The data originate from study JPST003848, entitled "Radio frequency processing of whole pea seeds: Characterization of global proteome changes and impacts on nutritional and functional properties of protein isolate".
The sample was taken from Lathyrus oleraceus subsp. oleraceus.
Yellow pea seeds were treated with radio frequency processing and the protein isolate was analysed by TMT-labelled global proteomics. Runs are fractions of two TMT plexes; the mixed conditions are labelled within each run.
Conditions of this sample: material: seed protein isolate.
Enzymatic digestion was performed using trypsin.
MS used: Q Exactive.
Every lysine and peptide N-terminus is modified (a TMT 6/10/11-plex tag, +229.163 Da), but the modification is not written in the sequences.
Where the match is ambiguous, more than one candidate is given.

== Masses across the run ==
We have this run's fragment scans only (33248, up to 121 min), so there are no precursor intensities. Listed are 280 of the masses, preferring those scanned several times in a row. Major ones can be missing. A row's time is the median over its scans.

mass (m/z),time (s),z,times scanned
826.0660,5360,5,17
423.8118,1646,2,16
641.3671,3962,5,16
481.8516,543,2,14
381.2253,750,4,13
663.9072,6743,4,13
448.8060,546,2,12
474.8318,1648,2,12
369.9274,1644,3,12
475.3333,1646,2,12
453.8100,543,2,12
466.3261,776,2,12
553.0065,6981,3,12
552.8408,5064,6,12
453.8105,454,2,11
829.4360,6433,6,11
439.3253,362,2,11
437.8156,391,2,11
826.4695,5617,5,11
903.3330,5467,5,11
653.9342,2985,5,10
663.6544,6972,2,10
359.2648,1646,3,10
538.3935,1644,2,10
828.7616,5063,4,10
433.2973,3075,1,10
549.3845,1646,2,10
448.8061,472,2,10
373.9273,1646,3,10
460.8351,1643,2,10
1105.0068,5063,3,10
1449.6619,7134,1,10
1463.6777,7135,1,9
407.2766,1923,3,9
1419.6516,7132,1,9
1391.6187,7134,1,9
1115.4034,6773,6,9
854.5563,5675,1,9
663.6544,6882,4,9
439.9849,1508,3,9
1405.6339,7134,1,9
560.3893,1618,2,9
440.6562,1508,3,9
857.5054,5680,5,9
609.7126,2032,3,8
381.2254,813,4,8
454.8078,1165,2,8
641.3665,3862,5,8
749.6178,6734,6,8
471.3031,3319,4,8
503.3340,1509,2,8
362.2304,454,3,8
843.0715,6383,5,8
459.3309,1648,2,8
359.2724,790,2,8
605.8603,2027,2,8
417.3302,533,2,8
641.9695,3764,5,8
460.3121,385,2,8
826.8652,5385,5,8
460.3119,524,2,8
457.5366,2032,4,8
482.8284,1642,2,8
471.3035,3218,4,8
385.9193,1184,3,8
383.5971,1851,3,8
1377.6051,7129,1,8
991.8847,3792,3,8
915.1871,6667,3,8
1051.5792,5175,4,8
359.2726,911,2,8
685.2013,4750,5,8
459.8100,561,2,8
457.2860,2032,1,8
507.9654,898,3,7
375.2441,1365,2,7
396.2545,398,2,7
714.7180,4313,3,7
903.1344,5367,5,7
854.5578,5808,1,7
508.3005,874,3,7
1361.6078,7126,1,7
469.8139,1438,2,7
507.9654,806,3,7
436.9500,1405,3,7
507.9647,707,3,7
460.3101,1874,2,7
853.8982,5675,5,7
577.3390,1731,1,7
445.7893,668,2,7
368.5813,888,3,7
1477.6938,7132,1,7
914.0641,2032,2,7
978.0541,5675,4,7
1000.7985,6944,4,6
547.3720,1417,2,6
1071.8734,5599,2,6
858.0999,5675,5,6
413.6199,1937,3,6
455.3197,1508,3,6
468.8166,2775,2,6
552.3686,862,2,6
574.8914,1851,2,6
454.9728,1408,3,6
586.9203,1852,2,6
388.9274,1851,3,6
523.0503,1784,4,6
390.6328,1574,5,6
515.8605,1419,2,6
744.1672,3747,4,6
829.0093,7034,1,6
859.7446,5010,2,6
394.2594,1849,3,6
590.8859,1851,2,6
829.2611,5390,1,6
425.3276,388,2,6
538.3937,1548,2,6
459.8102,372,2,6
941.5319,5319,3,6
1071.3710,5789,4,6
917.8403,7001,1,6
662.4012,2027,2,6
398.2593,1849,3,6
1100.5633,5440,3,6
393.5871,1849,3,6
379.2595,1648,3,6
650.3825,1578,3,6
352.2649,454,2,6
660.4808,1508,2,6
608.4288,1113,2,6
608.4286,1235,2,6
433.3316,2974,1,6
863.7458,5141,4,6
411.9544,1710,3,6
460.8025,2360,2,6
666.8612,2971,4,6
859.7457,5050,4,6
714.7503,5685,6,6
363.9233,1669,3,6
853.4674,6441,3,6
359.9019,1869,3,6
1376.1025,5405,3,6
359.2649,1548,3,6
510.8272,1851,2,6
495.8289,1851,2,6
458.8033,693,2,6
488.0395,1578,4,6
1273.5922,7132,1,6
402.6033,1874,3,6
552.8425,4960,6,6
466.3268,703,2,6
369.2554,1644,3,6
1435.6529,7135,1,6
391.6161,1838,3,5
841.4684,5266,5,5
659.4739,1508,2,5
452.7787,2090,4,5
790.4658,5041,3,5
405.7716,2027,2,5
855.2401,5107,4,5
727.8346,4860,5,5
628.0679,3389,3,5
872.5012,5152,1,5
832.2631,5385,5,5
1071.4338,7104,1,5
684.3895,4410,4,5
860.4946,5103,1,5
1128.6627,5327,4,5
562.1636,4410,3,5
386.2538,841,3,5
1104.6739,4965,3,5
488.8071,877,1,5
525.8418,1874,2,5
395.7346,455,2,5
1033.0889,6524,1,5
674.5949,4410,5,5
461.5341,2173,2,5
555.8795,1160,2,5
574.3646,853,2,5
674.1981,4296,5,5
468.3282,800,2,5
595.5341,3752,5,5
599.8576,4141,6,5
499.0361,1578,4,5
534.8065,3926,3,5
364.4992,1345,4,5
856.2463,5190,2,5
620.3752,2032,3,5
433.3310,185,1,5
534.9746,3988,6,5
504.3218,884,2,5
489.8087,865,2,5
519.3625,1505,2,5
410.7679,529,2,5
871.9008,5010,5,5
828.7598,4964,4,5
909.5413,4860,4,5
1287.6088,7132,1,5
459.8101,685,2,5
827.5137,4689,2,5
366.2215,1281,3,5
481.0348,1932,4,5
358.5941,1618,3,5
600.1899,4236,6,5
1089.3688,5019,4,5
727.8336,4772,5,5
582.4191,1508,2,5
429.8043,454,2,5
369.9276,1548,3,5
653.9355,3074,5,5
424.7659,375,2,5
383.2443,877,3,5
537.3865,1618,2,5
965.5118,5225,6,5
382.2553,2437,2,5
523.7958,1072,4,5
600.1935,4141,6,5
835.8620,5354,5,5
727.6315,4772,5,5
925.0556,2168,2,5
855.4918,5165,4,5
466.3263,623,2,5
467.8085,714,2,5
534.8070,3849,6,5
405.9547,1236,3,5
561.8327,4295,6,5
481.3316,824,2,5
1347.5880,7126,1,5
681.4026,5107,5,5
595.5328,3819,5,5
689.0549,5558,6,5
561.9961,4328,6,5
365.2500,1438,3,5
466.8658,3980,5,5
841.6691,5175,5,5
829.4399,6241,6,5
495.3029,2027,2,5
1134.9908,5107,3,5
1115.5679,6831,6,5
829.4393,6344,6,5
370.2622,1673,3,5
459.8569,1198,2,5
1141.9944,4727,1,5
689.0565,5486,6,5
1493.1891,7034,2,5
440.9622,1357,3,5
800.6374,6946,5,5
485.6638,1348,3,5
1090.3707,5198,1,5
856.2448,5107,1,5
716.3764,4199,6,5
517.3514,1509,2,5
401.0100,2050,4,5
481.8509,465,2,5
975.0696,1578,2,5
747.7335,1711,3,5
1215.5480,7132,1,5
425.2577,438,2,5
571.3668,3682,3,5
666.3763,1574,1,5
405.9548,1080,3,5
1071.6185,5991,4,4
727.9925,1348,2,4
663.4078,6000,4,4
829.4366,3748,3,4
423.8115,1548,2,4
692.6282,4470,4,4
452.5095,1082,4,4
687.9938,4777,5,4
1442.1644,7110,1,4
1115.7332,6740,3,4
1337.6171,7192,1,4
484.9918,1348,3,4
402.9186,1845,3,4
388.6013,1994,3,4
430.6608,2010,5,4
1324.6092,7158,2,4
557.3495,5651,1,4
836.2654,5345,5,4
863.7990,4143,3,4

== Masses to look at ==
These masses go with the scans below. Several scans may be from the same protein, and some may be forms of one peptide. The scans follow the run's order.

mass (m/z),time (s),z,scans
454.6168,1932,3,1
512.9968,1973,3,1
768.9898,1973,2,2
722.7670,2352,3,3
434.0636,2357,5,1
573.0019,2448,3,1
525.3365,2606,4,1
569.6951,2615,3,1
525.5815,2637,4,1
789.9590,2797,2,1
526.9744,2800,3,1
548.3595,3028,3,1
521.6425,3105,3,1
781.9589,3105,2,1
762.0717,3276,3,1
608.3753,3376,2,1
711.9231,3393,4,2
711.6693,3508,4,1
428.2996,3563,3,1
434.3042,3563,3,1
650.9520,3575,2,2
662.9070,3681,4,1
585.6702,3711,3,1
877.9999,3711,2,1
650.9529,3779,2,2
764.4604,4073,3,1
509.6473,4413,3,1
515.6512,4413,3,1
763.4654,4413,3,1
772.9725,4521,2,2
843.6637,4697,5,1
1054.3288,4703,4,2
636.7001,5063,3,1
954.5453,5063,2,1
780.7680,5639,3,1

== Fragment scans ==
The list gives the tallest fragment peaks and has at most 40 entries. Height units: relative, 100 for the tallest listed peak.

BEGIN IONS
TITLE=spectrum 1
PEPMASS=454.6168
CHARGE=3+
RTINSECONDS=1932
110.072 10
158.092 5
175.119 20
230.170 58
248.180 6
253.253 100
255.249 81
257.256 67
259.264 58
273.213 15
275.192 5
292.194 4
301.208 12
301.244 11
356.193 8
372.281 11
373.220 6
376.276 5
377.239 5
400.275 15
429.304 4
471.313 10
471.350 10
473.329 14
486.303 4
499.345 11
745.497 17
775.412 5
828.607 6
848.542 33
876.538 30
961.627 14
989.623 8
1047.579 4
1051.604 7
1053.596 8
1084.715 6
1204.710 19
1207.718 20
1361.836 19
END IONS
Peptide candidates:
  KTGMIPTR (fairly confident)
Source protein: 3-isopropylmalate dehydratase (KIW84_077062, A0A9D5A355)
Explained peaks: 158.092 is y1-NH3, 175.119 is y1, 230.170 is tag ion, 356.193 is y3-NH3, 373.220 is y3, 486.303 is y4, 745.497 is b3, 775.412 is y7, 848.542 is a4, 876.538 is b4, 961.627 is a5, 989.623 is b5, 1361.836 is precursor

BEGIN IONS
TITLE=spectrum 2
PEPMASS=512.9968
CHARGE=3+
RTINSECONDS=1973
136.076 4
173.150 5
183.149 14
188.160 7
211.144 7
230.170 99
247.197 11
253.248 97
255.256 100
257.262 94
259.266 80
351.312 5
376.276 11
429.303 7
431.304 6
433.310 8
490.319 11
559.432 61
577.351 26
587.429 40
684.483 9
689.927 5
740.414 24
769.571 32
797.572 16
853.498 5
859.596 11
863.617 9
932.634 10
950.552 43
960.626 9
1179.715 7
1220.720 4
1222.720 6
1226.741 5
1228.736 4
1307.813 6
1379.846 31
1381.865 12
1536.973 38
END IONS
Peptide candidates:
  KPIYSNK (confident)
Source protein: Cupin type-1 domain-containing protein (KIW84_056028, A0A9D4X1R0)
Explained peaks: 136.076 is immonium Y, 230.170 is tag ion, 376.276 is y1, 490.319 is y2, 559.432 is a1, 577.351 is y3, 587.429 is b1, 684.483 is b2, 740.414 is y4, 769.571 is a3, 797.572 is b3, 853.498 is y5, 932.634 is a4, 950.552 is y6, 960.626 is b4, 1536.973 is precursor

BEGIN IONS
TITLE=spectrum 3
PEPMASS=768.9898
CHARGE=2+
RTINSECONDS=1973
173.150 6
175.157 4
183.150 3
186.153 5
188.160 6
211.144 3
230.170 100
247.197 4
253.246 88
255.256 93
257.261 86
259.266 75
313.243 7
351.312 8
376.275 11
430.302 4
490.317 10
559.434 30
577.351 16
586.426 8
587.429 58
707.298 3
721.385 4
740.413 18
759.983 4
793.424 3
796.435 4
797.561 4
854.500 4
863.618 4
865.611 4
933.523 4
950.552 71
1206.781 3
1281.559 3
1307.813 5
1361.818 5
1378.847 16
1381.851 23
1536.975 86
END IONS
Same neutral mass as scan 2, at another charge and at about the same time. The peaks in common include that scan's b1, b3, y1, y2, y3, y4 and y6.
Peptide candidates:
  KPIYSNK (confident)
Source protein: Cupin type-1 domain-containing protein (KIW84_056028, A0A9D4X1R0)
Explained peaks: 230.170 is tag ion, 376.275 is y1, 490.317 is y2, 559.434 is a1, 577.351 is y3, 587.429 is b1, 740.413 is y4, 759.983 is precursor-H2O²⁺, 797.561 is b3, 933.523 is y6-NH3, 950.552 is y6, 1536.975 is precursor

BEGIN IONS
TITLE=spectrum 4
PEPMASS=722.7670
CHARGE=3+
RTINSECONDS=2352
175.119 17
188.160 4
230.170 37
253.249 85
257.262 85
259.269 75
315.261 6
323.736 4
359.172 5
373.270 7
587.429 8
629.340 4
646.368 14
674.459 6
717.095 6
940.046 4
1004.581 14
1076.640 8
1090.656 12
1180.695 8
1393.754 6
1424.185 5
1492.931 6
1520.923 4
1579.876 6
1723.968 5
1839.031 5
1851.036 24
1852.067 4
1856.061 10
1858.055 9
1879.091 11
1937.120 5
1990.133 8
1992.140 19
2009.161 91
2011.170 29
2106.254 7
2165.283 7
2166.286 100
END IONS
Peptide candidates:
  KSVSSESKPFNLR (confident)
Source protein: Cupin type-1 domain-containing protein (KIW84_056028, A0A9D4X1R0)
Explained peaks: 175.119 is y1, 230.170 is tag ion, 587.429 is b1, 629.340 is y5-NH3, 646.368 is y5, 674.459 is b2, 717.095 is precursor-NH3³⁺, 940.046 is b11²⁺, 1076.640 is b6, 1090.656 is y7, 1393.754 is y10, 1492.931 is a8, 1520.923 is b8, 1579.876 is y12, 1879.091 is b11, 2166.286 is precursor

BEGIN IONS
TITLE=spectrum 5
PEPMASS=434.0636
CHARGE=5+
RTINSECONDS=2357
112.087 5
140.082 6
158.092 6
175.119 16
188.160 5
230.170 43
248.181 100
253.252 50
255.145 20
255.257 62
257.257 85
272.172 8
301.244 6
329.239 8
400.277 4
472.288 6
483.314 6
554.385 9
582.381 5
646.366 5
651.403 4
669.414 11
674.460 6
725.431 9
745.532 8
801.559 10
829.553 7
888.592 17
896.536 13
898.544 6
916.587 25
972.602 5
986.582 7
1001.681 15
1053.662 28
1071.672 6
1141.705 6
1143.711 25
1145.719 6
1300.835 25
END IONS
Same neutral mass as scan 4, at another charge and at about the same time. Shared peaks include that scan's b2, y1 and y5.
Peptide candidates:
  KSVSSESKPFNLR (fairly confident)
Source protein: Cupin type-1 domain-containing protein (KIW84_056028, A0A9D4X1R0)
Explained peaks: 112.087 is immonium R-NH3, 158.092 is y1-NH3, 175.119 is y1, 230.170 is tag ion, 646.366 is y5, 674.460 is b2, 745.532 is a3, 986.582 is y6-NH3

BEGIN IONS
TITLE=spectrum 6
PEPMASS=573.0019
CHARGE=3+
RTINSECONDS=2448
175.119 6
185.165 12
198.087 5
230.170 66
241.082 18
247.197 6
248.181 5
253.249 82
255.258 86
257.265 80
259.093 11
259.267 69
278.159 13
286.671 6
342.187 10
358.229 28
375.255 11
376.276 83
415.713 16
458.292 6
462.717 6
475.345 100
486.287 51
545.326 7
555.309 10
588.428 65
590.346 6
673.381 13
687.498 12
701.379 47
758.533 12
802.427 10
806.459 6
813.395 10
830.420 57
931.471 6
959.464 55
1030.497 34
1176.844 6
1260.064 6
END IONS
Peptide candidates:
  QQSQEEAVIVK (confident)
Source protein: Cupin type-1 domain-containing protein (KIW84_056028, A0A9D4X1R0)
Explained peaks: 230.170 is tag ion, 241.082 is int. EE-H2O, 259.093 is int. EE, 358.229 is b1, 376.276 is y1, 458.292 is a2, 475.345 is y2, 486.287 is b2, 545.326 is a3, 555.309 is b3-H2O, 588.428 is y3, 673.381 is a4, 687.498 is y4, 701.379 is b4, 758.533 is y5, 802.427 is a5, 813.395 is b5-NH3, 830.420 is b5, 931.471 is a6, 959.464 is b6, 1030.497 is b7

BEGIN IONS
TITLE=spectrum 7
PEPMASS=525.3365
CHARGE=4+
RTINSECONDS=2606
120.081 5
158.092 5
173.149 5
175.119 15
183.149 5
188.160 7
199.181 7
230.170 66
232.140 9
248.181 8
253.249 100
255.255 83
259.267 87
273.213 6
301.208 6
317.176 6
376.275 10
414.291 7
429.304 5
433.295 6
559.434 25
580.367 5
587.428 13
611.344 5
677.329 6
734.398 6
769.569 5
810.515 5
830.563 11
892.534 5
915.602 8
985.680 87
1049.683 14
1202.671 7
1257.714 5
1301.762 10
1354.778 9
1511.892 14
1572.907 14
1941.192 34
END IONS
Against scan 2, this peptide measures about 561.35 Da heavier. Shared peaks include that scan's b1 and y1. Shifted by that mass: that scan's y4 to 1301.762 (y7 here), y6 to 1511.892 (y9 here).
Peptide candidates:
  KPIYSNKFGK (fairly confident)
Source protein: Cupin type-1 domain-containing protein (KIW84_056028, A0A9D4X1R0)
Explained peaks: 120.081 is immonium F, 230.170 is tag ion, 376.275 is y1, 433.295 is y2, 559.434 is a1, 580.367 is y3, 587.428 is b1, 769.569 is a3, 1301.762 is y7, 1511.892 is y9

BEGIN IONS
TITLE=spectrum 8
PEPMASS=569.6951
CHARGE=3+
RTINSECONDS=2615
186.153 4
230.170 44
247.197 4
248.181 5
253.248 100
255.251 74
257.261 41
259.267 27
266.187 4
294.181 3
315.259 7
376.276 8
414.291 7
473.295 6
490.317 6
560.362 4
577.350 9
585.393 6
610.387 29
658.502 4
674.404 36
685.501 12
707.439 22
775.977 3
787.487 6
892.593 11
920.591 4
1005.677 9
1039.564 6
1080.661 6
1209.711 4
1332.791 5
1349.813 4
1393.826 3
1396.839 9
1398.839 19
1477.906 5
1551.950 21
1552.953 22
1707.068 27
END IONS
Peptide candidates:
  LAGRPPVLPSNK (confident)
Source protein: Citrate synthase (KIW84_055064, A0A9D4WXP9)
Explained peaks: 230.170 is tag ion, 294.181 is int. PPV, 315.259 is a1, 376.276 is y1, 414.291 is b2, 473.295 is y2-NH3, 490.317 is y2, 577.350 is y3, 610.387 is b4-NH3, 674.404 is y4, 707.439 is b5-NH3, 787.487 is y5, 892.593 is a7, 920.591 is b7, 1080.661 is y8, 1707.068 is precursor

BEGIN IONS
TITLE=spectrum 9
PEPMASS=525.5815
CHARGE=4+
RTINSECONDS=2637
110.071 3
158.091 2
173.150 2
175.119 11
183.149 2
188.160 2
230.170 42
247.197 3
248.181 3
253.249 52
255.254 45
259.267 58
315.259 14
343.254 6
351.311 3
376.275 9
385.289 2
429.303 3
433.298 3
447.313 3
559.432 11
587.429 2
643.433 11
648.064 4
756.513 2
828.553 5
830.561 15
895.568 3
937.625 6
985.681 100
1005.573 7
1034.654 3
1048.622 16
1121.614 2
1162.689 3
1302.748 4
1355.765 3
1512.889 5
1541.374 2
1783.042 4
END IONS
Compared with scan 7, the neutral mass is about 0.98 Da heavier. Shared peaks include that scan's b1, y1 and y2. Shifted by that mass: that scan's y7 to 1302.748, y9 to 1512.889.
Peptide candidates:
  KPIYSN[Deamidated]KFGK (leaning)
Source protein: Cupin type-1 domain-containing protein (KIW84_056028, A0A9D4X1R0), if the peptide is right
Explained peaks: 230.170 is tag ion, 376.275 is y1, 433.298 is y2, 559.432 is a1, 587.429 is b1, 937.625 is y4, 1162.689 is b6, 1302.748 is y7, 1512.889 is y9

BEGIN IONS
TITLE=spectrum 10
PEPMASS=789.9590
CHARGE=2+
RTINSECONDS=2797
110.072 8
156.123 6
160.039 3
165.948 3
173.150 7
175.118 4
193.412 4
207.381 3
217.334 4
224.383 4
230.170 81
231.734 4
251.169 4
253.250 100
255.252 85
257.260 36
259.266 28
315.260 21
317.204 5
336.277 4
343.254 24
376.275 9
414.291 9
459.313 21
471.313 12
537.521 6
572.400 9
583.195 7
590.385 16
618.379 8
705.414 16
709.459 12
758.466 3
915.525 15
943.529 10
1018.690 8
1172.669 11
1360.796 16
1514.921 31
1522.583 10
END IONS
Peptide candidates:
  IAGFSTHLM[Oxidation]K (confident)
Source protein: 40S ribosomal protein S17 (KIW84_010967, A0A9D4YMK1)
Explained peaks: 110.072 is immonium H, 230.170 is tag ion, 315.260 is a1, 343.254 is b1, 376.275 is y1, 414.291 is b2, 459.313 is y2-CH4SO, 471.313 is b3, 572.400 is y3-CH4SO, 590.385 is a4, 618.379 is b4, 705.414 is b5, 709.459 is y4-CH4SO, 1172.669 is y9-CH4SO

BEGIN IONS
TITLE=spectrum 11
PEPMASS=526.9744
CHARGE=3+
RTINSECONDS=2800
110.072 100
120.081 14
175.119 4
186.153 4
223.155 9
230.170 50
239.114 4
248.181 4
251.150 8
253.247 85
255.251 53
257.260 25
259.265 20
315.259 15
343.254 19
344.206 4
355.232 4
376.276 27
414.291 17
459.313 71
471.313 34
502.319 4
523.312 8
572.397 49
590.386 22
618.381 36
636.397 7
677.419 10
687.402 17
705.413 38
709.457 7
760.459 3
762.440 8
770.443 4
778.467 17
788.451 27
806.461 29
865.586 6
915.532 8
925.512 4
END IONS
Same neutral mass as scan 10, in a different charge state and at about the same time. Recurring here: scan 10's b1, b2, b3, b4, b5 and y1.
Peptide candidates:
  IAGFSTHLM[Oxidation]K (confident)
Source protein: 40S ribosomal protein S17 (KIW84_010967, A0A9D4YMK1)
Explained peaks: 110.072 is immonium H, 120.081 is immonium F, 223.155 is int. HL-CO, 230.170 is tag ion, 239.114 is int. TH, 251.150 is int. HL, 315.259 is a1, 343.254 is b1, 376.276 is y1, 414.291 is b2, 459.313 is y2-CH4SO, 471.313 is b3, 523.312 is y2, 572.397 is y3-CH4SO, 590.386 is a4, 618.381 is b4, 636.397 is y3, 677.419 is a5, 687.402 is b5-H2O, 705.413 is b5, 709.457 is y4-CH4SO, 778.467 is a6, 788.451 is b6-H2O, 806.461 is b6, 925.512 is b7-H2O

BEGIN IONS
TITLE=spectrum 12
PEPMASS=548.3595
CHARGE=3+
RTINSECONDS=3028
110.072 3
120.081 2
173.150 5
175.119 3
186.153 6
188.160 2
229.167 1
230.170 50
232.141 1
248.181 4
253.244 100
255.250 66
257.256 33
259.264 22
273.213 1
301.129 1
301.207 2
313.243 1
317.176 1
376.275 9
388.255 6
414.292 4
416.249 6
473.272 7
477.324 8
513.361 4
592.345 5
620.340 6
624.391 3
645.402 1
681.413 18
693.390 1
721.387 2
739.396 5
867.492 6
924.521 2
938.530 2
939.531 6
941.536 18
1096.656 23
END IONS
Peptide candidates:
  AIVIVTVKEGR (tentative)
Source protein: Cupin type-1 domain-containing protein (KIW84_056028, A0A9D4X1R0), if the peptide is right
Explained peaks: 175.119 is y1, 230.170 is tag ion, 232.141 is y2, 273.213 is a1, 301.207 is b1, 414.292 is b2, 513.361 is b3

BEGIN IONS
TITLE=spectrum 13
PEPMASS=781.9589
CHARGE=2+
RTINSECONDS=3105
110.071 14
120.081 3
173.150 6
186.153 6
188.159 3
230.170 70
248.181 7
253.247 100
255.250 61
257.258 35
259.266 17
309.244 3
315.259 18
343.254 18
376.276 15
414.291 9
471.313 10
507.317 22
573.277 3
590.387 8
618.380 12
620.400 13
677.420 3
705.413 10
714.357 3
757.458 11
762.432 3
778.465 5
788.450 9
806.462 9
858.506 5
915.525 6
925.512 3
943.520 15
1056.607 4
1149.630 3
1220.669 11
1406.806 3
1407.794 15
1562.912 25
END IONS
Compared with scan 11, the neutral mass is about 16.00 Da lighter. The peaks in common include scan 11's b1, b2, b3, b4, b5, b6 and y1. Shifted by that mass: scan 11's y2 to 507.317, y3 to 620.400.
Peptide candidates:
  IAGFSTHLMK (confident)
Source protein: 40S ribosomal protein S17 (KIW84_010967, A0A9D4YMK1)
Explained peaks: 110.071 is immonium H, 120.081 is immonium F, 230.170 is tag ion, 315.259 is a1, 343.254 is b1, 376.276 is y1, 414.291 is b2, 471.313 is b3, 507.317 is y2, 590.387 is a4, 618.380 is b4, 620.400 is y3, 677.420 is a5, 705.413 is b5, 757.458 is y4, 778.465 is a6, 788.450 is b6-H2O, 806.462 is b6, 858.506 is y5, 915.525 is a7, 925.512 is b7-H2O, 943.520 is b7, 1056.607 is b8, 1149.630 is y8, 1220.669 is y9, 1562.912 is precursor

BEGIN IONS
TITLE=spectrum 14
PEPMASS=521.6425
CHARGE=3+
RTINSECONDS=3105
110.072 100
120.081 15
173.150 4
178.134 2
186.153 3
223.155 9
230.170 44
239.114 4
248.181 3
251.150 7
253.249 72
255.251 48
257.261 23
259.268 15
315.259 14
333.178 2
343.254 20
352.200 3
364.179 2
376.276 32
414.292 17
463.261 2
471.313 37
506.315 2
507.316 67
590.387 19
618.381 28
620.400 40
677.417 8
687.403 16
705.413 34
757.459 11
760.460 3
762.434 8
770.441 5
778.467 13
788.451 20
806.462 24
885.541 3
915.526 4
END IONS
The same neutral mass as scan 13, at another charge and at about the same time. Recurring here: that scan's b3, b4, b5, b6, y1, y2, y3 and y4.
Peptide candidates:
  IAGFSTHLMK (confident)
Source protein: 40S ribosomal protein S17 (KIW84_010967, A0A9D4YMK1)
Explained peaks: 110.072 is immonium H, 120.081 is immonium F, 223.155 is int. HL-CO, 230.170 is tag ion, 239.114 is int. TH, 251.150 is int. HL, 315.259 is a1, 343.254 is b1, 352.200 is int. THL, 376.276 is y1, 414.292 is b2, 463.261 is b7-H2O²⁺, 471.313 is b3, 507.316 is y2, 590.387 is a4, 618.381 is b4, 620.400 is y3, 677.417 is a5, 687.403 is b5-H2O, 705.413 is b5, 757.459 is y4, 778.467 is a6, 788.451 is b6-H2O, 806.462 is b6

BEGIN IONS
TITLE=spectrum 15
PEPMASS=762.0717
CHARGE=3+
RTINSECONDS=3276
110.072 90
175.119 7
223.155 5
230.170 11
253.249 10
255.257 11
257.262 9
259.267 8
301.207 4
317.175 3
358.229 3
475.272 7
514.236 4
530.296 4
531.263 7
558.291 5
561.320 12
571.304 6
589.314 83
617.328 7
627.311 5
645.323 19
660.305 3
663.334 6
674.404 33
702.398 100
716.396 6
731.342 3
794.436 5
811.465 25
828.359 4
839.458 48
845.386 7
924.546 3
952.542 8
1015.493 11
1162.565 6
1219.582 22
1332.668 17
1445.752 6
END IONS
Peptide candidates:
  ASSNLHLLGFGINAENNQR (confident)
Source protein: Cupin type-1 domain-containing protein (KIW84_056028, A0A9D4X1R0)
Explained peaks: 110.072 is immonium H, 175.119 is y1, 230.170 is tag ion, 301.207 is b1, 475.272 is b3, 514.236 is y4-NH3, 531.263 is y4, 561.320 is a4, 571.304 is b4-H2O, 589.314 is b4, 660.305 is y5, 674.404 is a5, 702.398 is b5, 731.342 is y6, 811.465 is a6, 828.359 is y7-NH3, 839.458 is b6, 845.386 is y7, 924.546 is a7, 952.542 is b7, 1015.493 is y9, 1162.565 is y10, 1219.582 is y11, 1332.668 is y12, 1445.752 is y13

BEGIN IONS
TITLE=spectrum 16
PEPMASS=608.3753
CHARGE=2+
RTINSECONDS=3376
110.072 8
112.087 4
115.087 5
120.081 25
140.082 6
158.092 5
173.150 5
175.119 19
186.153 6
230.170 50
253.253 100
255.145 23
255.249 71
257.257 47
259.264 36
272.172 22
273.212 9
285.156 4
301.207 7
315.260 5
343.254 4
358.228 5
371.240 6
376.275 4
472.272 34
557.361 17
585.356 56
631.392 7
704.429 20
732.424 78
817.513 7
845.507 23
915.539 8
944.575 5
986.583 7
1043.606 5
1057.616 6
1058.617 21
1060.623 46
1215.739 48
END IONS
Peptide candidates:
  AGNLFIVPR (confident)
Source protein: Cupin type-1 domain-containing protein (KIW84_076011, A0A9D5A2S6)
Explained peaks: 112.087 is immonium R-NH3, 120.081 is immonium F, 158.092 is y1-NH3, 175.119 is y1, 230.170 is tag ion, 255.145 is y2-NH3, 272.172 is y2, 273.212 is a1, 285.156 is int. GNL, 301.207 is b1, 358.228 is b2, 371.240 is y3, 472.272 is b3, 557.361 is a4, 585.356 is b4, 631.392 is y5, 704.429 is a5, 732.424 is b5, 817.513 is a6, 845.507 is b6, 915.539 is y8, 944.575 is b7, 1215.739 is precursor

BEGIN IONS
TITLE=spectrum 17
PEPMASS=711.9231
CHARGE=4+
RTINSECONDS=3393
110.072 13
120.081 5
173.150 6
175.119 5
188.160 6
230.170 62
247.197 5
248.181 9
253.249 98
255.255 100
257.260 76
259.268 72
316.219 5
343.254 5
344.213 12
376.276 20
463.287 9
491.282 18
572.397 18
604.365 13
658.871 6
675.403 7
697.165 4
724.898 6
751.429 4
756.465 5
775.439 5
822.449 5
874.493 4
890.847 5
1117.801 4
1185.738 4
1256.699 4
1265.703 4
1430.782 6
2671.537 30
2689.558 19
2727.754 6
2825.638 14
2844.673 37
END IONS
Peptide candidates:
  NFLAGKEDN[Deamidated]VISQIQRPVK (fairly confident)
Source protein: Cupin type-1 domain-containing protein (KIW84_056028, A0A9D4X1R0)
Explained peaks: 120.081 is immonium F, 230.170 is tag ion, 316.219 is a1, 344.213 is b1, 376.276 is y1, 463.287 is a2, 491.282 is b2, 572.397 is y3, 604.365 is b3, 658.871 is b8-NH3²⁺, 675.403 is b4, 724.898 is b9²⁺, 756.465 is y11²⁺, 822.449 is b11-NH3²⁺, 874.493 is b12²⁺, 2844.673 is precursor

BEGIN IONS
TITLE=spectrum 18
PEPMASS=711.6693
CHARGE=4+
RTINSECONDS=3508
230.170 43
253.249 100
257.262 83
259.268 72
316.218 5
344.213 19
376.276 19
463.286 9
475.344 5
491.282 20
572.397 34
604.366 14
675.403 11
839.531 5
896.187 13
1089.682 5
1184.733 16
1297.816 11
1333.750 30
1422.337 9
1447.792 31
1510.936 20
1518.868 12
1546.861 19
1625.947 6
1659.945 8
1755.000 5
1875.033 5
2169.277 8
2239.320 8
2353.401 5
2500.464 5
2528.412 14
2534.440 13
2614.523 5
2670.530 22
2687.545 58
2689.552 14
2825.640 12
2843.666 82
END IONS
Compared with scan 17, the neutral mass is about 1.02 Da lighter. Recurring here: scan 17's b1, b2, b3, b4, y1 and y3.
Peptide candidates:
  NFLAGKEDNVISQIQRPVK (fairly confident)
Source protein: Cupin type-1 domain-containing protein (KIW84_056028, A0A9D4X1R0)
Explained peaks: 230.170 is tag ion, 316.218 is a1, 344.213 is b1, 376.276 is y1, 463.286 is a2, 475.344 is y2, 491.282 is b2, 572.397 is y3, 604.366 is b3, 675.403 is b4, 839.531 is y5-NH3, 1089.682 is b6, 1184.733 is y8, 1297.816 is y9, 1333.750 is b8, 1422.337 is precursor²⁺, 1447.792 is b9, 1510.936 is y11, 1518.868 is a10, 1546.861 is b10, 1625.947 is y12, 1659.945 is b11, 1755.000 is y13, 1875.033 is b13, 2169.277 is y15, 2353.401 is y17, 2500.464 is y18, 2843.666 is precursor

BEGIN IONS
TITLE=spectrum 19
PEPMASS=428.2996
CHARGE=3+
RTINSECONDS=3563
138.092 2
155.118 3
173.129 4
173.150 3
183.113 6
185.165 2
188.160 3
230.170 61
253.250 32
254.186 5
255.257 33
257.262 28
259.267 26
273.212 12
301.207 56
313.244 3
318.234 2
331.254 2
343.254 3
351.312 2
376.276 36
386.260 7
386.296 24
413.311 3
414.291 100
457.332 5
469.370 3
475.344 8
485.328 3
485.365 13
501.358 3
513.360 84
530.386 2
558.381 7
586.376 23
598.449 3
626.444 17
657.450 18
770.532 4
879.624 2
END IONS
Peptide candidates:
  AIVIVT[Dehydrated]VK (fairly confident)
Source protein: Cupin type-1 domain-containing protein (KIW84_056028, A0A9D4X1R0)
Explained peaks: 155.118 is int. VT[Dehydrated]-CO, 183.113 is int. VT[Dehydrated], 230.170 is tag ion, 273.212 is a1, 301.207 is b1, 376.276 is y1, 386.296 is a2, 414.291 is b2, 457.332 is y2-H2O, 475.344 is y2, 485.365 is a3, 513.360 is b3, 558.381 is y3, 598.449 is a4, 626.444 is b4, 657.450 is y4, 770.532 is y5

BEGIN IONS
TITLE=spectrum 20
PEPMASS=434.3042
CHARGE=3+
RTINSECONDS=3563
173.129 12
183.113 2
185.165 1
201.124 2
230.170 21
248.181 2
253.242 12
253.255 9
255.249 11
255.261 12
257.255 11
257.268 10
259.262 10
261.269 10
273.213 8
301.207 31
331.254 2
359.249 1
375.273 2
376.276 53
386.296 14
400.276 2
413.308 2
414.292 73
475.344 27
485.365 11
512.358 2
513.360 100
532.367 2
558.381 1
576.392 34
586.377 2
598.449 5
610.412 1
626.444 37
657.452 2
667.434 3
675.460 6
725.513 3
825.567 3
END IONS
Compared with scan 19, this peptide measures about 18.01 Da heavier. Shared peaks include scan 19's b1, b2, b3, b4, y1 and y2. Shifted by that mass: scan 19's y3 to 576.392, y4 to 675.460.
Peptide candidates:
  AIVIVTVK (confident)
Source protein: Cupin type-1 domain-containing protein (KIW84_056028, A0A9D4X1R0)
Explained peaks: 173.129 is int. VT-CO, 183.113 is int. VT-H2O, 201.124 is int. VT, 230.170 is tag ion, 273.213 is a1, 301.207 is b1, 359.249 is y1-NH3, 376.276 is y1, 386.296 is a2, 414.292 is b2, 475.344 is y2, 485.365 is a3, 513.360 is b3, 558.381 is y3-H2O, 576.392 is y3, 598.449 is a4, 626.444 is b4, 657.452 is y4-H2O, 675.460 is y4, 725.513 is b5

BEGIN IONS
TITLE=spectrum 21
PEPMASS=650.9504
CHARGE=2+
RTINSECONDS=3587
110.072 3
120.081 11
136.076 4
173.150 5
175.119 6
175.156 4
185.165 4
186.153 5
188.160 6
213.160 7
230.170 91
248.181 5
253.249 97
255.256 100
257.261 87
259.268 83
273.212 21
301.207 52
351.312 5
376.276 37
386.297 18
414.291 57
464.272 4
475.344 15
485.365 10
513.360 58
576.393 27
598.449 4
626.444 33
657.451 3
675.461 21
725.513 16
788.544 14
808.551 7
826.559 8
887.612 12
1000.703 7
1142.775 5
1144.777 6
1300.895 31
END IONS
Same neutral mass as scan 20, at another charge and at about the same time. Shared peaks include scan 20's b2, b3, b4, b5, y1, y2, y3 and y4.
Peptide candidates:
  AIVIVTVK (confident)
Source protein: Cupin type-1 domain-containing protein (KIW84_056028, A0A9D4X1R0)
Explained peaks: 185.165 is int. IV-CO, 213.160 is int. IV, 230.170 is tag ion, 273.212 is a1, 301.207 is b1, 376.276 is y1, 386.297 is a2, 414.291 is b2, 475.344 is y2, 485.365 is a3, 513.360 is b3, 576.393 is y3, 598.449 is a4, 626.444 is b4, 657.451 is y4-H2O, 675.461 is y4, 725.513 is b5, 788.544 is y5, 808.551 is b6-H2O, 826.559 is b6, 887.612 is y6, 1000.703 is y7, 1300.895 is precursor

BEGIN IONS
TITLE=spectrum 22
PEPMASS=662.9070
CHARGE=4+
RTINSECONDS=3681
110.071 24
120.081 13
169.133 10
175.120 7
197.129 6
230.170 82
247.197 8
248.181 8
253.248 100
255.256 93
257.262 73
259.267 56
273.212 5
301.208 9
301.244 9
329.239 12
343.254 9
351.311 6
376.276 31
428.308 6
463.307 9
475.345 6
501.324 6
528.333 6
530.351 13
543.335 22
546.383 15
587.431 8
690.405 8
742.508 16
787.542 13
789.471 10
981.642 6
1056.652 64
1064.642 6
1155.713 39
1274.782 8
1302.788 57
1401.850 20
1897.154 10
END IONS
Peptide candidates:
  KLSPGDVFVIPASHPVAVK (confident)
Source protein: Cupin type-1 domain-containing protein (KIW84_056028, A0A9D4X1R0)
Explained peaks: 110.071 is immonium H, 120.081 is immonium F, 230.170 is tag ion, 376.276 is y1, 475.345 is y2, 546.383 is y3, 587.431 is b1, 742.508 is y5, 787.542 is b3, 1056.652 is b6, 1155.713 is b7, 1274.782 is a8, 1302.788 is b8, 1401.850 is b9

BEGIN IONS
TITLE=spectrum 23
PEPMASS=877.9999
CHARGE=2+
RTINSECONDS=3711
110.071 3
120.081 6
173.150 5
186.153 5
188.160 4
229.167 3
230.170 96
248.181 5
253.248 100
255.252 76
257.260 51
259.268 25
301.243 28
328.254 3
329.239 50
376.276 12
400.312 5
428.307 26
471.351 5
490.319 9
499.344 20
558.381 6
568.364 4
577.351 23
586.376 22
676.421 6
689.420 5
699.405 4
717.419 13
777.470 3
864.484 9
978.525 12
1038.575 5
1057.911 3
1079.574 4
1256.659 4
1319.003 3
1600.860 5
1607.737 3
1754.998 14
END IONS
Peptide candidates:
  VVASMFNTVSNK (confident)
Source protein: UDP-glucose 6-dehydrogenase (KIW84_036069, A0A9D4Y3M5)
Explained peaks: 120.081 is immonium F, 230.170 is tag ion, 301.243 is a1, 329.239 is b1, 376.276 is y1, 400.312 is a2, 428.307 is b2, 471.351 is a3, 490.319 is y2, 499.344 is b3, 558.381 is a4, 568.364 is b4-H2O, 577.351 is y3, 586.376 is b4, 676.421 is y4, 689.420 is a5, 699.405 is b5-H2O, 717.419 is b5, 777.470 is y5, 864.484 is b6, 978.525 is b7, 1038.575 is y7, 1079.574 is b8, 1256.659 is y9, 1754.998 is precursor

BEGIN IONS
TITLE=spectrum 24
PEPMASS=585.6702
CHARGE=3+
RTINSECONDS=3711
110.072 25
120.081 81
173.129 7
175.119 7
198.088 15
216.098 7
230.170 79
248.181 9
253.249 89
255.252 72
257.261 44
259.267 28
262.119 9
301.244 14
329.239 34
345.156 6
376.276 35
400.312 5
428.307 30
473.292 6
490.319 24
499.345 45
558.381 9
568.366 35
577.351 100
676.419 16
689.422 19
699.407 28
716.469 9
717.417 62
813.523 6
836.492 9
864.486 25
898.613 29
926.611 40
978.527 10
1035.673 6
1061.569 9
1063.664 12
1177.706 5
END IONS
The same neutral mass as scan 23, at another charge and at about the same time. The peaks in common include that scan's b3, b5, b6, b7, y1, y2, y3 and y4.
Peptide candidates:
  VVASMFNTVSNK (confident)
Source protein: UDP-glucose 6-dehydrogenase (KIW84_036069, A0A9D4Y3M5)
Explained peaks: 120.081 is immonium F, 198.088 is int. NT-H2O, 216.098 is int. NT, 230.170 is tag ion, 262.119 is int. FN, 301.244 is a1, 329.239 is b1, 376.276 is y1, 400.312 is a2, 428.307 is b2, 473.292 is y2-NH3, 490.319 is y2, 499.345 is b3, 568.366 is b4-H2O, 577.351 is y3, 676.419 is y4, 689.422 is a5, 699.407 is b5-H2O, 717.417 is b5, 836.492 is a6, 864.486 is b6, 978.527 is b7, 1061.569 is b8-H2O

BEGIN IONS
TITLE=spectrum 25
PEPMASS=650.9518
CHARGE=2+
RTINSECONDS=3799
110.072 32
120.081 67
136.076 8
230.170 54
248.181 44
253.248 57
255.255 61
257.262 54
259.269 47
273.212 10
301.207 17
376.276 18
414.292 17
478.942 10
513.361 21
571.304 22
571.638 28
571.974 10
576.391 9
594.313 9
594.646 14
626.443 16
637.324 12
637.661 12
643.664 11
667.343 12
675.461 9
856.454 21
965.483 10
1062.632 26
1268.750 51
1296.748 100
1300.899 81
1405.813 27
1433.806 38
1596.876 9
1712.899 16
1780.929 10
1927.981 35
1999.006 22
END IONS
Same neutral mass as scan 20, at another charge, but 4 min later. Shared peaks include that scan's b1, b2, b3, b4, y1, y3 and y4.
Peptide candidates:
  AIVIVTVK (fairly confident)
Source protein: Cupin type-1 domain-containing protein (KIW84_056028, A0A9D4X1R0)
Explained peaks: 230.170 is tag ion, 273.212 is a1, 301.207 is b1, 376.276 is y1, 414.292 is b2, 513.361 is b3, 576.391 is y3, 626.443 is b4, 675.461 is y4, 1300.899 is precursor

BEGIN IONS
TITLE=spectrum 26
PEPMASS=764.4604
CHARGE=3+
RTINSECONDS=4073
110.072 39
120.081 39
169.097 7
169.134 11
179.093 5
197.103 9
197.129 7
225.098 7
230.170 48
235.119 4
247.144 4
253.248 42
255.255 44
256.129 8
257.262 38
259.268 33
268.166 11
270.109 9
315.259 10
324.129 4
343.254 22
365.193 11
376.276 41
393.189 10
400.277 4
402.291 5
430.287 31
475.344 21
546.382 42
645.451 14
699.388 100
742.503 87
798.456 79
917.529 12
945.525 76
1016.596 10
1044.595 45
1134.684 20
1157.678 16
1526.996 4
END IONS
Against scan 22, the neutral mass is about 357.24 Da lighter. Shared peaks include that scan's y1, y2, y3 and y5. Moved by the same mass: scan 22's b7 to 798.456 (b6 here), b9 to 1044.595 (b8 here).
Peptide candidates:
  LSPGDVFVIPASHPVAVK (confident)
Source protein: Cupin type-1 domain-containing protein (KIW84_056028, A0A9D4X1R0)
Explained peaks: 110.072 is immonium H, 120.081 is immonium F, 169.097 is int. PA, 169.134 is int. PV-CO, 197.103 is int. SH-CO, 197.129 is int. PV, 225.098 is int. SH, 230.170 is tag ion, 235.119 is int. HP, 247.144 is int. VF, 256.129 is int. PAS, 268.166 is int. PVA, 270.109 is int. PGD, 315.259 is a1, 343.254 is b1, 376.276 is y1, 393.189 is int. PASH, 402.291 is a2, 430.287 is b2, 475.344 is y2, 546.382 is y3, 645.451 is y4, 699.388 is b5, 742.503 is y5, 798.456 is b6, 917.529 is a7, 945.525 is b7, 1016.596 is a8, 1044.595 is b8, 1134.684 is y9, 1157.678 is b9

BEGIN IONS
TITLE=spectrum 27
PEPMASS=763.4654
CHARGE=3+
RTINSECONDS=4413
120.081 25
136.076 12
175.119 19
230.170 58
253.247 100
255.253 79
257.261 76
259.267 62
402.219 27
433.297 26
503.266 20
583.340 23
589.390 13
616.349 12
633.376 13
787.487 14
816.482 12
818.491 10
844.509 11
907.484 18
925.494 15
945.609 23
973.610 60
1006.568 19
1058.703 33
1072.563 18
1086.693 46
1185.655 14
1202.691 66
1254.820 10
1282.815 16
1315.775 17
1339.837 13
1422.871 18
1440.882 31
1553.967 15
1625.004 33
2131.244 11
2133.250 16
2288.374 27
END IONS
Peptide candidates:
  GDTIKLPVGTIAYLVNR (confident)
Source protein: Cupin type-1 domain-containing protein (KIW84_056028, A0A9D4X1R0)
Explained peaks: 136.076 is immonium Y, 175.119 is y1, 230.170 is tag ion, 402.219 is b2, 503.266 is b3, 616.349 is b4, 945.609 is a5, 973.610 is b5, 1006.568 is y9, 1058.703 is a6, 1086.693 is b6, 1185.655 is y11-NH3, 1202.691 is y11, 1254.820 is a8, 1282.815 is b8, 1315.775 is y12, 1339.837 is b9, 1422.871 is b10-H2O, 1440.882 is b10, 1553.967 is b11, 1625.004 is b12, 2288.374 is precursor

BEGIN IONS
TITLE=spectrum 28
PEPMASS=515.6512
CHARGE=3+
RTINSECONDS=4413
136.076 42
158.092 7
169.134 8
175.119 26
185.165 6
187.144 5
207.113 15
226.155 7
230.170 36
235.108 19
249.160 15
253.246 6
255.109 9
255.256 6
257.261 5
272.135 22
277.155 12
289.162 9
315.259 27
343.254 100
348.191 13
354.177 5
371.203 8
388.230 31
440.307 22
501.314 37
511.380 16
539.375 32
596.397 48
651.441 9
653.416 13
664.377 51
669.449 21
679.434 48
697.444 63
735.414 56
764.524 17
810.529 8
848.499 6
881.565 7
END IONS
Relative to scan 27, this peptide measures about 743.44 Da lighter. The peaks in common include that scan's y1. Moved by the same mass: that scan's b6 to 343.254 (b1 here), b8 to 539.375 (b3 here), b9 to 596.397 (b4 here), b10 to 697.444 (b5 here), b11 to 810.529 (b6 here).
Peptide candidates:
  LPVGTIAYLVNR (confident)
Source protein: Cupin type-1 domain-containing protein (KIW84_056028, A0A9D4X1R0)
Explained peaks: 136.076 is immonium Y, 158.092 is y1-NH3, 175.119 is y1, 207.113 is int. AY-CO, 230.170 is tag ion, 235.108 is int. AY, 249.160 is int. YL-CO, 272.135 is y2-NH3, 277.155 is int. YL, 289.162 is y2, 315.259 is a1, 343.254 is b1, 348.191 is int. IAY, 371.203 is y3-NH3, 388.230 is y3, 440.307 is b2, 501.314 is y4, 511.380 is a3, 539.375 is b3, 596.397 is b4, 664.377 is y5, 669.449 is a5, 679.434 is b5-H2O, 697.444 is b5, 735.414 is y6, 810.529 is b6, 848.499 is y7, 881.565 is b7

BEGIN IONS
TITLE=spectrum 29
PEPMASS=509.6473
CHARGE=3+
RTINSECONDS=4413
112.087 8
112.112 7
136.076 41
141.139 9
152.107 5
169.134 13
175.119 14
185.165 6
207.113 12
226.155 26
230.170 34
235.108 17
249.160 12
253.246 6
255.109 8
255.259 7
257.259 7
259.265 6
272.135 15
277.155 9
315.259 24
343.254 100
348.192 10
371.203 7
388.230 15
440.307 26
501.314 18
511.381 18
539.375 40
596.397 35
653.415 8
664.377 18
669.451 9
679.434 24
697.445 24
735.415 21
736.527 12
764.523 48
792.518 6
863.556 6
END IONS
Against scan 28, this peptide measures about 18.01 Da lighter. Shared peaks include that scan's b2, b3, b4, y1, y3, y4, y5 and y6. Moved by the same mass: scan 28's b5 to 679.434, b6 to 792.518, b7 to 863.556.
Peptide candidates:
  LPVGT[Dehydrated]IAYLVNR (tentative)
Source protein: Cupin type-1 domain-containing protein (KIW84_056028, A0A9D4X1R0), if the peptide is right
Explained peaks: 112.087 is immonium R-NH3, 136.076 is immonium Y, 175.119 is y1, 207.113 is int. AY-CO, 230.170 is tag ion, 235.108 is int. AY, 249.160 is int. YL-CO, 272.135 is y2-NH3, 277.155 is int. YL, 315.259 is a1, 343.254 is b1, 348.192 is int. IAY, 371.203 is y3-NH3, 388.230 is y3, 440.307 is b2, 501.314 is y4, 511.381 is a3, 539.375 is b3, 596.397 is b4, 664.377 is y5, 679.434 is b5, 735.415 is y6, 764.523 is a6, 792.518 is b6, 863.556 is b7

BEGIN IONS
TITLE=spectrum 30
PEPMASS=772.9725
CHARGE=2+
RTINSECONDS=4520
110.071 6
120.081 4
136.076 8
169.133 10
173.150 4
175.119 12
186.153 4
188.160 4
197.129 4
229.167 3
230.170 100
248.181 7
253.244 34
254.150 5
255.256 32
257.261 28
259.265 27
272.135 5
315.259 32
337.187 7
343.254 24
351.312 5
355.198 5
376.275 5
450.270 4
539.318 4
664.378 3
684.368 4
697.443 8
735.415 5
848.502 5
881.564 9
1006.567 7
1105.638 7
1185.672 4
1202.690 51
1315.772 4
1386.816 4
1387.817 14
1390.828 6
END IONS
Same neutral mass as scan 28, in a different charge state, but 2 min later. The peaks in common include scan 28's b1, b5, b7, y1, y5, y6 and y7.
Peptide candidates:
  LPVGTIAYLVNR (confident)
Source protein: Cupin type-1 domain-containing protein (KIW84_056028, A0A9D4X1R0)
Explained peaks: 136.076 is immonium Y, 175.119 is y1, 230.170 is tag ion, 254.150 is int. PVG, 272.135 is y2-NH3, 315.259 is a1, 343.254 is b1, 355.198 is int. PVGT, 539.318 is int. PVGTIA, 664.378 is y5, 697.443 is b5, 735.415 is y6, 848.502 is y7, 881.564 is b7, 1006.567 is y9, 1105.638 is y10, 1185.672 is y11-NH3, 1202.690 is y11

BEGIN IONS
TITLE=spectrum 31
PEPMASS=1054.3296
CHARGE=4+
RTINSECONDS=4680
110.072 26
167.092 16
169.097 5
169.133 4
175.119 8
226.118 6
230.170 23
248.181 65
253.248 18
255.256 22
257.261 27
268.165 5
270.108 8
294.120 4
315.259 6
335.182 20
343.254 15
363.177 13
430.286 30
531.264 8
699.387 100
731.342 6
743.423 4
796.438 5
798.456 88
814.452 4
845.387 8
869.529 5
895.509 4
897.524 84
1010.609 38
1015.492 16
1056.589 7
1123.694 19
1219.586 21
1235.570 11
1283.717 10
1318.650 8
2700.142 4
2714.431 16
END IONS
Against scan 15, this peptide measures about 1930.10 Da heavier. Shared peaks include scan 15's y1, y4, y6, y7, y9 and y11.
Peptide candidates:
  SPGDVFVIPASHPVAVKASSNLHLLGFGINAENNQR (tentative)
Source protein: Cupin type-1 domain-containing protein (KIW84_056028, A0A9D4X1R0), if the peptide is right
Explained peaks: 110.072 is immonium H, 175.119 is y1, 230.170 is tag ion, 531.264 is y4, 731.342 is y6, 845.387 is y7, 1015.492 is y9, 1219.586 is y11

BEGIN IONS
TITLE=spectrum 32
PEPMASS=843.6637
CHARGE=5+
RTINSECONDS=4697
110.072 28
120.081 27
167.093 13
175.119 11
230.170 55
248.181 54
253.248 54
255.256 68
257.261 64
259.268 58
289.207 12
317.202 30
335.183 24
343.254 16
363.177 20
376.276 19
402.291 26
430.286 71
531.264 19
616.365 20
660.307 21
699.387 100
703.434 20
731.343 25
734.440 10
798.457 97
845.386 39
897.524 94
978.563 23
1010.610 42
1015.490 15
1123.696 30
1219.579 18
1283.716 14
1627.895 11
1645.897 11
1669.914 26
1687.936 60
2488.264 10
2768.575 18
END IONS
Against scan 15, this peptide measures about 1930.09 Da heavier. The peaks in common include scan 15's y1, y4, y5, y6, y7, y9 and y11.
Peptide candidates:
  SPGDVFVIPASHPVAVKASSNLHLLGFGINAENNQR (tentative)
Source protein: Cupin type-1 domain-containing protein (KIW84_056028, A0A9D4X1R0), if the peptide is right
Explained peaks: 110.072 is immonium H, 120.081 is immonium F, 175.119 is y1, 230.170 is tag ion, 289.207 is a1, 317.202 is b1, 531.264 is y4, 660.307 is y5, 731.343 is y6, 845.386 is y7, 1015.490 is y9, 1219.579 is y11

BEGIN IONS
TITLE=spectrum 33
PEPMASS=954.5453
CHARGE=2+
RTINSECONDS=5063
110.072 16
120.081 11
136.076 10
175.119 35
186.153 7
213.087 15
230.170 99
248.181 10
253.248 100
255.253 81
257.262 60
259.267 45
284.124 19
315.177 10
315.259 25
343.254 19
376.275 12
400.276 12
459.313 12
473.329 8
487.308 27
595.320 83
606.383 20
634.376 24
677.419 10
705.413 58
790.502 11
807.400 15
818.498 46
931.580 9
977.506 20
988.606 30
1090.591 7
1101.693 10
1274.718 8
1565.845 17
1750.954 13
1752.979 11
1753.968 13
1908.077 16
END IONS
Peptide candidates:
  LGSFALIGLPDAYSVR (confident)
Source protein: 3-isopropylmalate dehydratase (KIW84_077062, A0A9D5A355)
Explained peaks: 120.081 is immonium F, 136.076 is immonium Y, 175.119 is y1, 213.087 is int. PD, 230.170 is tag ion, 284.124 is int. PDA, 315.259 is a1, 343.254 is b1, 400.276 is b2, 459.313 is a3, 487.308 is b3, 595.320 is y5, 606.383 is a4, 634.376 is b4, 677.419 is a5, 705.413 is b5, 790.502 is a6, 807.400 is y7, 818.498 is b6, 931.580 is b7, 977.506 is y9, 988.606 is b8, 1090.591 is y10, 1101.693 is b9, 1274.718 is y12, 1565.845 is y15, 1908.077 is precursor

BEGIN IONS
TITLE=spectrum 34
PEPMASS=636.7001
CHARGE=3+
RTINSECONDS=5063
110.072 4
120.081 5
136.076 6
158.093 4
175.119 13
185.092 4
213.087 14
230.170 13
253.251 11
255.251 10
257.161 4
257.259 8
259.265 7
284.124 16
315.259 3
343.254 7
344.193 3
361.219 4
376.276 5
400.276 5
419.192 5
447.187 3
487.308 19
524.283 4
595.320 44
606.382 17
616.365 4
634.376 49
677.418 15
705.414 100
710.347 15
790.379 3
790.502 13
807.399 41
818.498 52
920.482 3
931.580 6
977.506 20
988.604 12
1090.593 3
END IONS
Same neutral mass as scan 33, in a different charge state and at about the same time. The peaks in common include that scan's b6, b7, b8, y1, y5, y7, y9 and y10.
Peptide candidates:
  LGSFALIGLPDAYSVR (confident)
Source protein: 3-isopropylmalate dehydratase (KIW84_077062, A0A9D5A355)
Explained peaks: 120.081 is immonium F, 136.076 is immonium Y, 158.093 is y1-NH3, 175.119 is y1, 185.092 is int. PD-CO, 213.087 is int. PD, 230.170 is tag ion, 257.161 is y2-NH3, 284.124 is int. PDA, 315.259 is a1, 343.254 is b1, 344.193 is y3-NH3, 361.219 is y3, 400.276 is b2, 447.187 is int. PDAY, 487.308 is b3, 524.283 is y4, 595.320 is y5, 606.382 is a4, 616.365 is b4-H2O, 634.376 is b4, 677.418 is a5, 705.414 is b5, 710.347 is y6, 790.379 is y7-NH3, 790.502 is a6, 807.399 is y7, 818.498 is b6, 920.482 is y8, 931.580 is b7, 977.506 is y9, 988.604 is b8, 1090.593 is y10

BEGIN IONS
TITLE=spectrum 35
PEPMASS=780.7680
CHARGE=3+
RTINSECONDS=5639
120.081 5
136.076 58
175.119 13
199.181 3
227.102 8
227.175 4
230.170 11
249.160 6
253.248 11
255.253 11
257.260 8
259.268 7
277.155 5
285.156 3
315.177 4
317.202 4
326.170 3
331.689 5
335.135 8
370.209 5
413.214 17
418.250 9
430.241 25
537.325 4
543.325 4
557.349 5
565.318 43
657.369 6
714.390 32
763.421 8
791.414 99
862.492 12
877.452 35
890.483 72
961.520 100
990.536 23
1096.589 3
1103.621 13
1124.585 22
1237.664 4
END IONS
Peptide candidates:
  STFPEVAYLILYGNLPSAR (confident)
Source protein: Citrate synthase (KIW84_055064, A0A9D4WXP9)
Explained peaks: 120.081 is immonium F, 136.076 is immonium Y, 175.119 is y1, 199.181 is int. LI-CO, 227.102 is int. PE, 227.175 is int. LI, 230.170 is tag ion, 249.160 is int. YL-CO, 277.155 is int. YL, 285.156 is int. GNL, 315.177 is y3-H2O, 317.202 is b1, 326.170 is int. PEV, 335.135 is int. YGN, 413.214 is y4-NH3, 418.250 is b2, 430.241 is y4, 537.325 is a3, 543.325 is y5, 565.318 is b3, 657.369 is y6, 714.390 is y7, 763.421 is a5, 791.414 is b5, 862.492 is a6, 877.452 is y8, 890.483 is b6, 961.520 is b7, 990.536 is y9, 1096.589 is a8, 1103.621 is y10, 1124.585 is b8, 1237.664 is b9

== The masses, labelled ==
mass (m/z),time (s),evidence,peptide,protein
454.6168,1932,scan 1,KTGMIPTR,3-isopropylmalate dehydratase (A0A9D5A355)
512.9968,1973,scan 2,KPIYSNK,Cupin type-1 domain-containing protein (A0A9D4X1R0)
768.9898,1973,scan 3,KPIYSNK,Cupin type-1 domain-containing protein (A0A9D4X1R0)
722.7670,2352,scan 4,KSVSSESKPFNLR,Cupin type-1 domain-containing protein (A0A9D4X1R0)
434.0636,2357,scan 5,KSVSSESKPFNLR,Cupin type-1 domain-containing protein (A0A9D4X1R0)
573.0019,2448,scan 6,QQSQEEAVIVK,Cupin type-1 domain-containing protein (A0A9D4X1R0)
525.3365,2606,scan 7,KPIYSNKFGK,Cupin type-1 domain-containing protein (A0A9D4X1R0)
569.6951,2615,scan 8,LAGRPPVLPSNK,Citrate synthase (A0A9D4WXP9)
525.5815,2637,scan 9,KPIYSN[Deamidated]KFGK (uncertain),"Cupin type-1 domain-containing protein (A0A9D4X1R0), if the peptide is right"
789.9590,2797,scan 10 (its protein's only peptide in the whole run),IAGFSTHLM[Oxidation]K,40S ribosomal protein S17 (A0A9D4YMK1) (rests on one peptide)
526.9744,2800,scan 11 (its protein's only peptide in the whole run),IAGFSTHLM[Oxidation]K,40S ribosomal protein S17 (A0A9D4YMK1) (rests on one peptide)
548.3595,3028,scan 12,AIVIVTVKEGR (only a guess),"Cupin type-1 domain-containing protein (A0A9D4X1R0), if the peptide is right"
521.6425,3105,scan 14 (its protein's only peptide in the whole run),IAGFSTHLMK,40S ribosomal protein S17 (A0A9D4YMK1) (rests on one peptide)
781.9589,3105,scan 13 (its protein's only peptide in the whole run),IAGFSTHLMK,40S ribosomal protein S17 (A0A9D4YMK1) (rests on one peptide)
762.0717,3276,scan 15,ASSNLHLLGFGINAENNQR,Cupin type-1 domain-containing protein (A0A9D4X1R0)
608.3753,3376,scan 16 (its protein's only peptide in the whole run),AGNLFIVPR,Cupin type-1 domain-containing protein (A0A9D5A2S6) (rests on one peptide)
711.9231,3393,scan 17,NFLAGKEDN[Deamidated]VISQIQRPVK,Cupin type-1 domain-containing protein (A0A9D4X1R0)
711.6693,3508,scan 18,NFLAGKEDNVISQIQRPVK,Cupin type-1 domain-containing protein (A0A9D4X1R0)
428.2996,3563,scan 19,AIVIVT[Dehydrated]VK,Cupin type-1 domain-containing protein (A0A9D4X1R0)
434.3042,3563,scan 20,AIVIVTVK,Cupin type-1 domain-containing protein (A0A9D4X1R0)
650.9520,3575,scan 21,AIVIVTVK,Cupin type-1 domain-containing protein (A0A9D4X1R0)
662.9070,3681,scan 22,KLSPGDVFVIPASHPVAVK,Cupin type-1 domain-containing protein (A0A9D4X1R0)
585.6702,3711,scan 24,VVASMFNTVSNK,UDP-glucose 6-dehydrogenase (A0A9D4Y3M5)
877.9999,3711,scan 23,VVASMFNTVSNK,UDP-glucose 6-dehydrogenase (A0A9D4Y3M5)
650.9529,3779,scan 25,AIVIVTVK,Cupin type-1 domain-containing protein (A0A9D4X1R0)
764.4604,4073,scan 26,LSPGDVFVIPASHPVAVK,Cupin type-1 domain-containing protein (A0A9D4X1R0)
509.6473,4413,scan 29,LPVGT[Dehydrated]IAYLVNR (uncertain),"Cupin type-1 domain-containing protein (A0A9D4X1R0), if the peptide is right"
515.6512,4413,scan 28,LPVGTIAYLVNR,Cupin type-1 domain-containing protein (A0A9D4X1R0)
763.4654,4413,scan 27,GDTIKLPVGTIAYLVNR,Cupin type-1 domain-containing protein (A0A9D4X1R0)
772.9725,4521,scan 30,LPVGTIAYLVNR,Cupin type-1 domain-containing protein (A0A9D4X1R0)
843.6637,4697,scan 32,SPGDVFVIPASHPVAVKASSNLHLLGFGINAENNQR (uncertain),"Cupin type-1 domain-containing protein (A0A9D4X1R0), if the peptide is right"
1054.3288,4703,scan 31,SPGDVFVIPASHPVAVKASSNLHLLGFGINAENNQR (uncertain),"Cupin type-1 domain-containing protein (A0A9D4X1R0), if the peptide is right"
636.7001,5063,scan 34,LGSFALIGLPDAYSVR,3-isopropylmalate dehydratase (A0A9D5A355)
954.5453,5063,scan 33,LGSFALIGLPDAYSVR,3-isopropylmalate dehydratase (A0A9D5A355)
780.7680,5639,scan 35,STFPEVAYLILYGNLPSAR,Citrate synthase (A0A9D4WXP9)

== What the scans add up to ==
- Scans 1, 33 and 34: 2 peptides of 3-isopropylmalate dehydratase (KIW84_077062, A0A9D5A355). These scans cover residues 106-121 and 241-248 of its 248 residues.
- Scans 2, 3, 4, 5, 6, 7, 15, 17, 18, 19, 20, 21, 22, 25, 26, 27, 28 and 30: 11 peptides of Cupin type-1 domain-containing protein (KIW84_056028, A0A9D4X1R0). These scans cover residues 122-138, 216-226, 245-257, 260-269, 307-314 and 358-414 of its 463 residues. Scans 9, 12, 29, 31 and 32 may belong here too.
- Scans 8 and 35: 2 peptides of Citrate synthase (KIW84_055064, A0A9D4WXP9). These scans cover residues 150-168 and 256-267 of its 530 residues.